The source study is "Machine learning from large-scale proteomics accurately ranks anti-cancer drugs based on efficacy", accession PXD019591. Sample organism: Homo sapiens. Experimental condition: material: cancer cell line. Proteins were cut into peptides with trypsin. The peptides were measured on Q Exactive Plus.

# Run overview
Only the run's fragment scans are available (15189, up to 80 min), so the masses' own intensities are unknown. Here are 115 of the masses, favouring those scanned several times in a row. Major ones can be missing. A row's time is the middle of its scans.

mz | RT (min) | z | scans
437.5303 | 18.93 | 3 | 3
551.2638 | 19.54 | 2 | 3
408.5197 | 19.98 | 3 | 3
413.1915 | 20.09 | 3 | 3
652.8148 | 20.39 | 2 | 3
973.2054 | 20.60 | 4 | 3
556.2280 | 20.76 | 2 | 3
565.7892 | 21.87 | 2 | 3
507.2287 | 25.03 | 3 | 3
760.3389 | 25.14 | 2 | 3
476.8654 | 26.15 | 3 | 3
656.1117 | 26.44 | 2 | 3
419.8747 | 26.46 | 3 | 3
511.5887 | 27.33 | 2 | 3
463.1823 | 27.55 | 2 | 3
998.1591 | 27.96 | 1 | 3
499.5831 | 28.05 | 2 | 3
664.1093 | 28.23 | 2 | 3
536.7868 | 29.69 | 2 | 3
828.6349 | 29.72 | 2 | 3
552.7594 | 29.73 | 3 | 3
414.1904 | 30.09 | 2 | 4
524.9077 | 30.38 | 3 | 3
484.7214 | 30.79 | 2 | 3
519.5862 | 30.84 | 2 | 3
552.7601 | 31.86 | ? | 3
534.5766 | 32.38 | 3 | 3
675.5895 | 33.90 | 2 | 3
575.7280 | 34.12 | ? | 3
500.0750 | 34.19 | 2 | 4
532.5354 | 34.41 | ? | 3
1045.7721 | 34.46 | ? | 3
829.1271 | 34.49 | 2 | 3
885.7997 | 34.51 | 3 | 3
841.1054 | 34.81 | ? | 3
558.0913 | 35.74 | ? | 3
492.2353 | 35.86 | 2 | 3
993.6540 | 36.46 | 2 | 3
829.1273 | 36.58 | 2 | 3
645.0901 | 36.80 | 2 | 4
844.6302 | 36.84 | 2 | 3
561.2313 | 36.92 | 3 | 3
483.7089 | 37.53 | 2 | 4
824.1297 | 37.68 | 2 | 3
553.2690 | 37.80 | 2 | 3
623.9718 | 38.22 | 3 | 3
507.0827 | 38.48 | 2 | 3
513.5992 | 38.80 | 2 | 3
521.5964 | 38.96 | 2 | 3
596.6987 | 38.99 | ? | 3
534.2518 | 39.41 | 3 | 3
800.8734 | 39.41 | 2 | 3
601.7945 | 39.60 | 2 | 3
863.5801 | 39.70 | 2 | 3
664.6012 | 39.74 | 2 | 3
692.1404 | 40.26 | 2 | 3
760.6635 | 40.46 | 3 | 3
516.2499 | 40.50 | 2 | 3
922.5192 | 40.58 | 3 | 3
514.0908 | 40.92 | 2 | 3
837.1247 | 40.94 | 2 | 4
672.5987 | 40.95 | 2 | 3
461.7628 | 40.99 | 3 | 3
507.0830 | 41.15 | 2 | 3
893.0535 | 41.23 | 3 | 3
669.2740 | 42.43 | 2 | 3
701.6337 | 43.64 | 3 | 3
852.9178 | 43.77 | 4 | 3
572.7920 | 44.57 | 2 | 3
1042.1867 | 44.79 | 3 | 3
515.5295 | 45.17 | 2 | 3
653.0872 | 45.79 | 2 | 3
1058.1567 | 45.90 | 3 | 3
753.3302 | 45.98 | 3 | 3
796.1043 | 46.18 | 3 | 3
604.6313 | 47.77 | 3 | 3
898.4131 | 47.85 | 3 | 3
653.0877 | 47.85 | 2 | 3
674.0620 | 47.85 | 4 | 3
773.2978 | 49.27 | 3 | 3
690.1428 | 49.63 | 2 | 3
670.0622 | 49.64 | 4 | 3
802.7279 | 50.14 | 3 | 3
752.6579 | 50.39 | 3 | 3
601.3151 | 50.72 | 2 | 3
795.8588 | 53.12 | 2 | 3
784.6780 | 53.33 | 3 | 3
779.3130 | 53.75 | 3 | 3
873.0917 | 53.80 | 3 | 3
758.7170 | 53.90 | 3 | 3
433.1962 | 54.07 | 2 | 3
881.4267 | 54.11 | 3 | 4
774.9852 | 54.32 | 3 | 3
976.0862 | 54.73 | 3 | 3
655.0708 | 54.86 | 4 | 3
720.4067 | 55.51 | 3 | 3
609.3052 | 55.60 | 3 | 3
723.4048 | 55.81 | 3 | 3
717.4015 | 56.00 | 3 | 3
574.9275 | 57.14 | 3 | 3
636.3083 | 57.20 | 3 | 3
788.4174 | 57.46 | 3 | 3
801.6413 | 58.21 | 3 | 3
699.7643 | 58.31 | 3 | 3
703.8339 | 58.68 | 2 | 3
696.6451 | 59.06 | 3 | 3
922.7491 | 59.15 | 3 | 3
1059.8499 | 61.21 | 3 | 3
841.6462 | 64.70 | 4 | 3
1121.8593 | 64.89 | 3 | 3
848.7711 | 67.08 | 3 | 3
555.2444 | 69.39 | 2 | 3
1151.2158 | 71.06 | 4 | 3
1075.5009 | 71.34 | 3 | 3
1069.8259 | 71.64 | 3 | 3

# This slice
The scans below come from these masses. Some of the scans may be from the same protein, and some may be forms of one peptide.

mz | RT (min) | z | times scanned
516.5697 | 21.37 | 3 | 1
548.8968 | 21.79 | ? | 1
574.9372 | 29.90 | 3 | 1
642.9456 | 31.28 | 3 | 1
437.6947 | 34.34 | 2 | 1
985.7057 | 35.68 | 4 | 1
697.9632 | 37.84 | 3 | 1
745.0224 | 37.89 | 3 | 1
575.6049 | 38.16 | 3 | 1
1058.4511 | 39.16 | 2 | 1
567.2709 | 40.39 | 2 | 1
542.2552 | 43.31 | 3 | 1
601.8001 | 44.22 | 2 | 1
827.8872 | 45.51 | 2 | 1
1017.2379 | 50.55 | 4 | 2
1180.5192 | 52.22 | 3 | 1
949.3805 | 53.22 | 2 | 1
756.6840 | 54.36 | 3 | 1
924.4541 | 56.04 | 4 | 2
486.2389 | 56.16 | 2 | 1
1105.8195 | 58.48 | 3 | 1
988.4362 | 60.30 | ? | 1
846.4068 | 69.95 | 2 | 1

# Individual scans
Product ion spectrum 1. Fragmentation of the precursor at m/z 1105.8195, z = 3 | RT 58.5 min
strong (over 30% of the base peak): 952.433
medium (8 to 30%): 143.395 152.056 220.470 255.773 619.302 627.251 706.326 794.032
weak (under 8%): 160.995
Peak identities: 952.433 = y17^2+, 706.326 = y6, 619.302 = y5
Rank 1: AMLSQMNVTAPTS[Phospho]PPVQQNMMNSASAMNQR (prob. 25%) or AMLS[Phospho]QMNVTAPTSPPVQQNMMNSASAMNQR (prob. 20%) or AMLSQMNVT[Phospho]APTSPPVQQNMMNSASAMNQR (prob. 10%) or another sequence or form (prob. 45%)
The site of the modification is ambiguous.

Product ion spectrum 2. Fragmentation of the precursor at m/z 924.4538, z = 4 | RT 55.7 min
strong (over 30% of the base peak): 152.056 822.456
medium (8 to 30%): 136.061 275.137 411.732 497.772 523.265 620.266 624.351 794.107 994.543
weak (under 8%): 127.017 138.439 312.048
Peak identities: no ion series assigned
Rank 1: not identified

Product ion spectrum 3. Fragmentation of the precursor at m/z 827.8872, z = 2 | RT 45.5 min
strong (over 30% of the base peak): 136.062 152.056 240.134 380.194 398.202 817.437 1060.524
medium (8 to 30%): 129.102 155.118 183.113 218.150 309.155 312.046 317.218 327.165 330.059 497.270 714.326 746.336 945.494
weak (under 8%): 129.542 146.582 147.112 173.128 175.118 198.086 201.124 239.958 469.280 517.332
Peak identities: 1060.524 = y10, 240.134 = b3-H3PO4, 817.437 = y8, 398.202 = b5-H3PO4, 218.150 = y2, 317.218 = y3, 945.494 = y9, 497.270 = b6-H3PO4, 327.165 = b4-H3PO4, 129.102 = y1-H2O, 183.113 = b2-H3PO4, 147.112 = y1, 517.332 = y5, 201.124 = y2-NH3
Rank 1: S[Phospho]IGSAVDQGNESIVAK (prob. 85%) or SIGS[Phospho]AVDQGNESIVAK (prob. 15%)
The site of the modification is ambiguous.

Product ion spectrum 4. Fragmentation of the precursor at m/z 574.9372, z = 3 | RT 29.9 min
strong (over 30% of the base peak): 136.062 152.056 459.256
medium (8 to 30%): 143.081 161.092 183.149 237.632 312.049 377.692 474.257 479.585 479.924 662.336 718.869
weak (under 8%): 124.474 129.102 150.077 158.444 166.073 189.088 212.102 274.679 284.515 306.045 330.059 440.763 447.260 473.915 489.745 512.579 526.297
Peak identities: 459.256 = y4, 718.869 = y12-H3PO4^2+, 161.092 = a2, 662.336 = b6-H3PO4, 129.102 = y1-H2O, 189.088 = b2, 212.102 = b4^2+
Rank 1: STPHRT[Phospho]PIIT[Phospho]PNTK (prob. 80%) or another sequence or form (prob. 20%)

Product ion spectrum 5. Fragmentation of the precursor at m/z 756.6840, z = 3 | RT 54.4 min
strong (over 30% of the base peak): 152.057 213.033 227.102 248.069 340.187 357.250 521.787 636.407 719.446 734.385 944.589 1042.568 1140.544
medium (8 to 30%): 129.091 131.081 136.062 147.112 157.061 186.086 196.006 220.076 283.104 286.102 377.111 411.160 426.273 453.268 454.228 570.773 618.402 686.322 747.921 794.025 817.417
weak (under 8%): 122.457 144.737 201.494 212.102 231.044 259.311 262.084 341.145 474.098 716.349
Peak identities: 1042.568 = y9-H3PO4, 636.407 = y6-H3PO4, 248.069 = b2, 1140.544 = y9, 340.187 = internal PEL, 227.102 = internal PE, 521.787 = y9-H3PO4^2+, 357.250 = y3, 734.385 = y6, 747.921 = y13-H3PO4^2+, 426.273 = y4-H3PO4, 817.417 = y7-H3PO4, 453.268 = internal PELL, 377.111 = b3, 186.086 = internal GQ, 220.076 = a2, 147.112 = y1, 454.228 = internal NPEL, 570.773 = y9^2+, 212.102 = internal NP, 341.145 = internal NPE
Rank 1: SC[Carbamidomethyl]EGQNPELLPKT[Phospho]PIS[Phospho]PLK (prob. 99%)

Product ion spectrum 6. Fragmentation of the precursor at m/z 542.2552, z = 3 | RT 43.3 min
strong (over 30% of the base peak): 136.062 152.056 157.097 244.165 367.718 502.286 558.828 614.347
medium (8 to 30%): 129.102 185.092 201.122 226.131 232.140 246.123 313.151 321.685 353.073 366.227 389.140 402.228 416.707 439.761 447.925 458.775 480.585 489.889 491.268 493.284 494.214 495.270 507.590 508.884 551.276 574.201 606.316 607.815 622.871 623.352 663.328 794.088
Peak identities: 367.718 = y7-H3PO4^2+, 157.097 = a2, 244.165 = y2, 185.092 = b2, 551.276 = y10-H3PO4^2+, 416.707 = y7^2+, 129.102 = y1-H2O, 607.815 = y11-H3PO4^2+, 313.151 = b3
Rank 1: SPQLSLS[Phospho]PRPAS[Phospho]PK (prob. 55%) or SPQLS[Phospho]LSPRPAS[Phospho]PK (prob. 30%)
The site of the modification is ambiguous.

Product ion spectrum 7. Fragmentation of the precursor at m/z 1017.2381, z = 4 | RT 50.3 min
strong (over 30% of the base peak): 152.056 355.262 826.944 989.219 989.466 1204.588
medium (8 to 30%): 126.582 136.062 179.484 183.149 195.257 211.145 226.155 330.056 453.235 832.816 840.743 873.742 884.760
Peak identities: no ion series assigned
Rank 1: unidentified

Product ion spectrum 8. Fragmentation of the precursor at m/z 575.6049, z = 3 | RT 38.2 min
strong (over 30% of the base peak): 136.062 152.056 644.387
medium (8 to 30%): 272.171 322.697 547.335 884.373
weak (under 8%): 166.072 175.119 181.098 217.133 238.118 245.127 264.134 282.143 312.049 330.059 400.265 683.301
Peak identities: 644.387 = y5, 322.697 = y5^2+, 884.373 = b9-H3PO4, 547.335 = y4, 272.171 = y2, 400.265 = y3, 217.133 = internal PF-CO, 683.301 = b7-H3PO4, 282.143 = b3-H3PO4, 181.098 = b2-H3PO4, 245.127 = internal PF, 175.119 = y1
Rank 1: T[Phospho]PTQTN[Deamidated]GSNVPFKPR (prob. 80%) or T[Phospho]PTQTNGSN[Deamidated]VPFKPR (prob. 5%) or another sequence or form (prob. 15%)

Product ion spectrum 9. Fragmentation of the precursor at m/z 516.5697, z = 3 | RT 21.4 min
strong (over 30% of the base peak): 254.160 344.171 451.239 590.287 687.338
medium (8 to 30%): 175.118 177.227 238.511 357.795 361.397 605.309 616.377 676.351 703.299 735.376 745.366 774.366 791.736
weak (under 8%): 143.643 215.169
Peak identities: 687.338 = y6, 590.287 = y5, 344.171 = y6^2+, 451.239 = b4-H3PO4, 254.160 = b2, 676.351 = b7-H3PO4, 774.366 = y7, 175.118 = y1, 703.299 = b6, 605.309 = b6-H3PO4
Rank 1: RPQS[Phospho]PGASPSQAER (prob. 99%)

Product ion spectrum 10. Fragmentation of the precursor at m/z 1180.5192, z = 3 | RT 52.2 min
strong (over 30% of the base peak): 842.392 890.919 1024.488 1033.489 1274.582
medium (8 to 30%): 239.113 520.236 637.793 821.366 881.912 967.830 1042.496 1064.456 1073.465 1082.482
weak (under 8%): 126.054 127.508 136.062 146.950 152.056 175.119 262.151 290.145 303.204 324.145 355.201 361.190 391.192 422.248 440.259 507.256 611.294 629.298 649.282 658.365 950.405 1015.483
Peak identities: 890.919 = y16^2+, 1274.582 = y11, 842.392 = y15^2+, 1064.456 = y9, 821.366 = y7, 881.912 = y16-H2O^2+, 520.236 = y4, 637.793 = y11^2+, 391.192 = y3, 950.405 = y8, 507.256 = internal PPPSQ, 649.282 = y5, 262.151 = y2, 175.119 = y1, 355.201 = b4
Rank 1: APVSS[Phospho]TESVIQSNT[Phospho]PTPPPSQPLNETAEEESR (prob. 20%) or APVSSTES[Phospho]VIQSNT[Phospho]PTPPPSQPLNETAEEESR (prob. 10%) or APVSST[Phospho]ESVIQSNT[Phospho]PTPPPSQPLNETAEEESR (prob. 10%) or APVSS[Phospho]TESVIQSNTPT[Phospho]PPPSQPLNETAEEESR (prob. 10%) or another sequence or form (prob. 50%)
The site of the modification is ambiguous.

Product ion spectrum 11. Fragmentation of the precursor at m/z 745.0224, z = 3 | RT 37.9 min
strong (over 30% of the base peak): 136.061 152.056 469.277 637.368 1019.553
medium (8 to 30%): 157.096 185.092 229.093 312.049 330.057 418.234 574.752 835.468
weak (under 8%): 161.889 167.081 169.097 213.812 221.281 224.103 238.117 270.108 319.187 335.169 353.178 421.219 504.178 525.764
Peak identities: 469.277 = y4, 1019.553 = y10, 637.368 = y6, 835.468 = y8, 418.234 = y8^2+, 319.187 = y6^2+, 270.108 = b3-H2O
Rank 1: ESAAPASPAPS[Phospho]PAPSPTPAPPQK (prob. 30%) or ESAAPAS[Phospho]PAPSPAPSPTPAPPQK (prob. 25%) or ES[Phospho]AAPASPAPSPAPSPTPAPPQK (prob. 5%) or another sequence or form (prob. 40%)
The site of the modification is ambiguous.

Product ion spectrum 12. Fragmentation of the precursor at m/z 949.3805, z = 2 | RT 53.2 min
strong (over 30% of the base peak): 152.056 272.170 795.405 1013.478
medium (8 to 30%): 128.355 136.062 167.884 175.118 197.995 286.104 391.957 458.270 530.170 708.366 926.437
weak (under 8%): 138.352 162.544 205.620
Peak identities: 1013.478 = y9, 272.170 = y2, 795.405 = y7, 926.437 = y8, 175.118 = y1, 708.366 = y6, 458.270 = y4, 530.170 = b5-H2O
Rank 1: DESTDS[Phospho]GLSMSSYSVPR (prob. 35%) or DEST[Phospho]DSGLSMSSYSVPR (prob. 30%) or DES[Phospho]TDSGLSMSSYSVPR (prob. 20%)
The site of the modification is ambiguous.

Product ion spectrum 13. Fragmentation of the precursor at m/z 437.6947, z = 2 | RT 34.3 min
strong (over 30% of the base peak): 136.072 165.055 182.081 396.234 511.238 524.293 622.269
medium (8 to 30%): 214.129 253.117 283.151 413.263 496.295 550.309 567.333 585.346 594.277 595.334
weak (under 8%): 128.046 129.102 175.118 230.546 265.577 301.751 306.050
Peak identities: no ion series assigned
Rank 1: none found

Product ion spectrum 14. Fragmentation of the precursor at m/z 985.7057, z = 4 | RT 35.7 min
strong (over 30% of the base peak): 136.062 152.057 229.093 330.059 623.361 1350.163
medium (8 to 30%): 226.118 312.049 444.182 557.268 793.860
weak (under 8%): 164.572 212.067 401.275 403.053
Peak identities: 623.361 = y5, 229.093 = b2, 444.182 = b4, 557.268 = b5, 226.118 = internal AGP, 212.067 = b2-NH3
Rank 1: NNSQIASGQNQPQAAAGSHQLSMGQPHNAAGPS[Phospho]PHTLR (prob. 40%) or NNSQIASGQNQPQAAAGSHQLS[Phospho]MGQPHNAAGPSPHTLR (prob. 5%) or NNSQIAS[Phospho]GQNQPQAAAGSHQLSMGQPHNAAGPSPHTLR (prob. 5%) or NNSQIASGQNQPQAAAGS[Phospho]HQLSMGQPHNAAGPSPHTLR (prob. 5%) or another sequence or form (prob. 45%)
The site of the modification is ambiguous.

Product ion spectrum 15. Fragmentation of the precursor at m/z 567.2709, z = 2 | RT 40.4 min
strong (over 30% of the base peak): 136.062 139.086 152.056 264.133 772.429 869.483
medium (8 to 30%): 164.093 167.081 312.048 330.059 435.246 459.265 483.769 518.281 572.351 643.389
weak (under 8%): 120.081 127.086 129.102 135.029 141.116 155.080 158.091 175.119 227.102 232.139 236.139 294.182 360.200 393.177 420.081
Peak identities: 772.429 = y7, 869.483 = y8, 264.133 = b3-H3PO4, 643.389 = y6, 518.281 = parent-H3PO4^2+, 167.081 = b2-H3PO4, 483.769 = y9^2+, 435.246 = y8^2+, 459.265 = y4, 572.351 = y5, 360.200 = y3, 393.177 = b4-H3PO4, 232.139 = y2, 175.119 = y1, 227.102 = internal PE, 158.091 = y1-NH3
Rank 1: S[Phospho]PPEALVQGR (prob. 99%)

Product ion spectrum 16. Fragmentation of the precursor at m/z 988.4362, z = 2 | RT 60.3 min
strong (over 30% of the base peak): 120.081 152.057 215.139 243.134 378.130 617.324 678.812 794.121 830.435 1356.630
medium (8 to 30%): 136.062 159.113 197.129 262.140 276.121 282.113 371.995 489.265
Peak identities: 120.081 = Imm-F, 678.812 = y11^2+, 215.139 = a2, 378.130 = internal FDD, 243.134 = b2, 1356.630 = y11, 830.435 = y7, 617.324 = y5, 262.140 = y2, 489.265 = y4
Rank 1: ELFDDPSY[Phospho]VNVQNLDK (prob. 70%) or ELFDDPS[Phospho]YVNVQNLDK (prob. 20%)
The site of the modification is ambiguous.

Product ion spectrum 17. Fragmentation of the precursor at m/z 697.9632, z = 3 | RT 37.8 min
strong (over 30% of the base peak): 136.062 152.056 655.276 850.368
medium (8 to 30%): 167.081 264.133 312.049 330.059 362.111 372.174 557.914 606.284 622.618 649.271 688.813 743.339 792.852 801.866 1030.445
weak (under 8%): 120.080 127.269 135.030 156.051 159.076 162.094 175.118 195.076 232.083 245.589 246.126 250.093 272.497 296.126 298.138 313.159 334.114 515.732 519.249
Peak identities: 655.276 = y18^3+, 801.866 = y15^2+, 688.813 = y13^2+, 362.111 = internal PPS[Phospho], 606.284 = y5, 743.339 = y6, 1030.445 = y9, 372.174 = y6^2+, 792.852 = y15-H2O^2+, 515.732 = y9^2+, 175.118 = y1, 519.249 = y4, 120.080 = Imm-F, 298.138 = internal PEA
Rank 1: GAPPS[Phospho]PEAGFATADHSSQER (prob. 90%)

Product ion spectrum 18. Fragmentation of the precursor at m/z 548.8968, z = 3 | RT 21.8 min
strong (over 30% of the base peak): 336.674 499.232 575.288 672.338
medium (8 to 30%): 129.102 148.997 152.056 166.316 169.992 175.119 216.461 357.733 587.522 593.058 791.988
Peak identities: 672.338 = y7, 575.288 = y6, 336.674 = y7^2+, 175.119 = y1
Rank 1: DHS[Phospho]PPSQGSPGNSAAR (prob. 50%) or DHSPPS[Phospho]QGSPGNSAAR (prob. 5%) or DHSPPSQGS[Phospho]PGNSAAR (prob. 5%) or another sequence or form (prob. 40%)
The site of the modification is ambiguous.

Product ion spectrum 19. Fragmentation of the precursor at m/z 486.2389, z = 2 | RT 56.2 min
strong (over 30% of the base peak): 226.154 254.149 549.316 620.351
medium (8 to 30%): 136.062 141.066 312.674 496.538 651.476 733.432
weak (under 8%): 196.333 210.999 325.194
Peak identities: 620.351 = y5, 254.149 = b3-H3PO4, 549.316 = y4, 733.432 = y6, 141.066 = b2-H3PO4
Rank 1: S[Phospho]ALAFLNR (prob. 90%)

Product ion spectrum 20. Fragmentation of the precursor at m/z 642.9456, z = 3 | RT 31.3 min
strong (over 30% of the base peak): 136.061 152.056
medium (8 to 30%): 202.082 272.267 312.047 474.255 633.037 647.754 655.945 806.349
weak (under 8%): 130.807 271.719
Peak identities: 474.255 = y4, 202.082 = b2, 806.349 = y14^2+
Rank 1: NSNFSVQHPSSTS[Phospho]PTEK (prob. 30%) or NSNFSVQHPS[Phospho]STSPTEK (prob. 10%) or NSNFSVQHPSS[Phospho]TSPTEK (prob. 10%) or NSNFS[Phospho]VQHPSSTSPTEK (prob. 5%) or another sequence or form (prob. 45%)
The site of the modification is ambiguous.

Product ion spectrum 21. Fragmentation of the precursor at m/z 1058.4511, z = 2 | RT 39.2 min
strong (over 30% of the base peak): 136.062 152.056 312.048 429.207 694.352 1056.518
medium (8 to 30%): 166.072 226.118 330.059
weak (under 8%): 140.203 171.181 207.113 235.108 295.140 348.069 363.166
Peak identities: 694.352 = y7, 1056.518 = y10, 429.207 = y4, 226.118 = internal PQ, 363.166 = b3, 207.113 = a2, 235.108 = b2
Rank 1: YAQTS[Phospho]PQGM[Oxidation]PQHPPAPQGQ (prob. 80%) or YAQT[Phospho]SPQGM[Oxidation]PQHPPAPQGQ (prob. 10%)
The site of the modification is ambiguous.

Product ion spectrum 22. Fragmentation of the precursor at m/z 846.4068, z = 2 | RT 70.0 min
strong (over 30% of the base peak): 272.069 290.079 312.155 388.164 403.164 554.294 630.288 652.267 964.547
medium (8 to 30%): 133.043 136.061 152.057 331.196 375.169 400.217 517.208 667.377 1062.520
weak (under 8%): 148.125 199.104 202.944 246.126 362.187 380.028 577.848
Peak identities: 272.069 = b2-H2O, 554.294 = y6-H3PO4, 652.267 = y6, 964.547 = y10-H3PO4, 630.288 = b5, 403.164 = b3, 388.164 = internal C[Carbamidomethyl]IN, 290.079 = b2, 400.217 = y4-H3PO4, 1062.520 = y10, 667.377 = y7-H3PO4, 133.043 = Imm-C(cam), 375.169 = a3, 517.208 = b4, 331.196 = y3
Rank 1: [Acetyl]-SC[Carbamidomethyl]INLPTVLPGS[Phospho]PSK (prob. 95%) or [Acetyl]-SC[Carbamidomethyl]INLPTVLPGSPS[Phospho]K (prob. 5%)
The site of the modification is ambiguous.

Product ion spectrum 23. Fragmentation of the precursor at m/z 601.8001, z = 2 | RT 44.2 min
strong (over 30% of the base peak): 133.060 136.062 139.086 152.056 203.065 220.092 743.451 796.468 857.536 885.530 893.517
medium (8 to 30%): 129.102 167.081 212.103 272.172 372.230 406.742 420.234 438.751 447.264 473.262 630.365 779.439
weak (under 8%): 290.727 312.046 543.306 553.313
Peak identities: 220.092 = y2, 796.468 = y7, 133.060 = y1, 893.517 = y8, 885.530 = b9-H3PO4, 203.065 = y2-NH3, 779.439 = y7-NH3, 212.103 = b3-H3PO4, 438.751 = y8-NH3^2+, 447.264 = y8^2+, 543.306 = y5
Rank 1: AAS[Phospho]PPRPLLSN (prob. 99%)

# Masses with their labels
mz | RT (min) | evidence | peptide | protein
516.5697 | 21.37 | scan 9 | RPQS[Phospho]PGASPSQAER | SPEN
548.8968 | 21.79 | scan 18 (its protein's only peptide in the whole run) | DHS[Phospho]PPSQGSPGNSAAR (only a guess) | DOK7, if the peptide is right (rests on one peptide)
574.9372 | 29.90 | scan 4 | STPHRT[Phospho]PIIT[Phospho]PNTK (uncertain) | ANLN, if the peptide is right
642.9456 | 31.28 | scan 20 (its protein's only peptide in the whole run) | NSNFSVQHPSSTS[Phospho]PTEK (only a guess) | ERCC6, if the peptide is right (rests on one peptide)
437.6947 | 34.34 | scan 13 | unassigned | -
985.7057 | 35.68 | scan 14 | NNSQIASGQNQPQAAAGSHQLSMGQPHNAAGPS[Phospho]PHTLR (only a guess) | ARHGAP17, if the peptide is right
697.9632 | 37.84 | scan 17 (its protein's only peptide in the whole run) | GAPPS[Phospho]PEAGFATADHSSQER | COPRS (rests on one peptide)
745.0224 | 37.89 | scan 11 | ESAAPASPAPS[Phospho]PAPSPTPAPPQK (only a guess) | MAP7D1, if the peptide is right
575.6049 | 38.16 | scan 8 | T[Phospho]PTQTN[Deamidated]GSNVPFKPR (uncertain) | GTF2I
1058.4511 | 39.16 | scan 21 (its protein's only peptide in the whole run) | YAQTS[Phospho]PQGM[Oxidation]PQHPPAPQGQ (site uncertain) | FUBP1 (rests on one peptide)
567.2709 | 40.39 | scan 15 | S[Phospho]PPEALVQGR | LIMA1
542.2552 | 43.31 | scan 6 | SPQLSLS[Phospho]PRPAS[Phospho]PK (site uncertain) | WIZ
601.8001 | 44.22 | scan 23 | AAS[Phospho]PPRPLLSN | ANLN
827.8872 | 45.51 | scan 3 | S[Phospho]IGSAVDQGNESIVAK (site uncertain) | RACGAP1
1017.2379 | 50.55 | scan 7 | unassigned | -
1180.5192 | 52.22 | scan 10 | APVSS[Phospho]TESVIQSNT[Phospho]PTPPPSQPLNETAEEESR (only a guess) | EML4, if the peptide is right
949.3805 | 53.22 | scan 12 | DESTDS[Phospho]GLSMSSYSVPR (site uncertain) | YAP1
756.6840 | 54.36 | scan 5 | SC[Carbamidomethyl]EGQNPELLPKT[Phospho]PIS[Phospho]PLK | ANLN
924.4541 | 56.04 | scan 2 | unassigned | -
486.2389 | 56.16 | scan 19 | S[Phospho]ALAFLNR | RACGAP1
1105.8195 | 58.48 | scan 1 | AMLSQMNVTAPTS[Phospho]PPVQQNMMNSASAMNQR (only a guess) | a variant or close relative of YAP1, if the peptide is right
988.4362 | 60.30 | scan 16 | ELFDDPSY[Phospho]VNVQNLDK (site uncertain) | SHC1
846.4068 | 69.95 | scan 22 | [Acetyl]-SC[Carbamidomethyl]INLPTVLPGS[Phospho]PSK (site uncertain) | TK1

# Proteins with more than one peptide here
- Scans 3 and 19: 2 peptides of Rac GTPase-activating protein 1 (RACGAP1, Q9H0H5). These scans cover residues 123-130 and 203-218 of its 632 residues.
- Scans 5 and 23: 2 peptides of Anillin (ANLN, Q9NQW6). These scans cover residues 180-190 and 308-326 of its 1124 residues. Scan 4 may belong here too.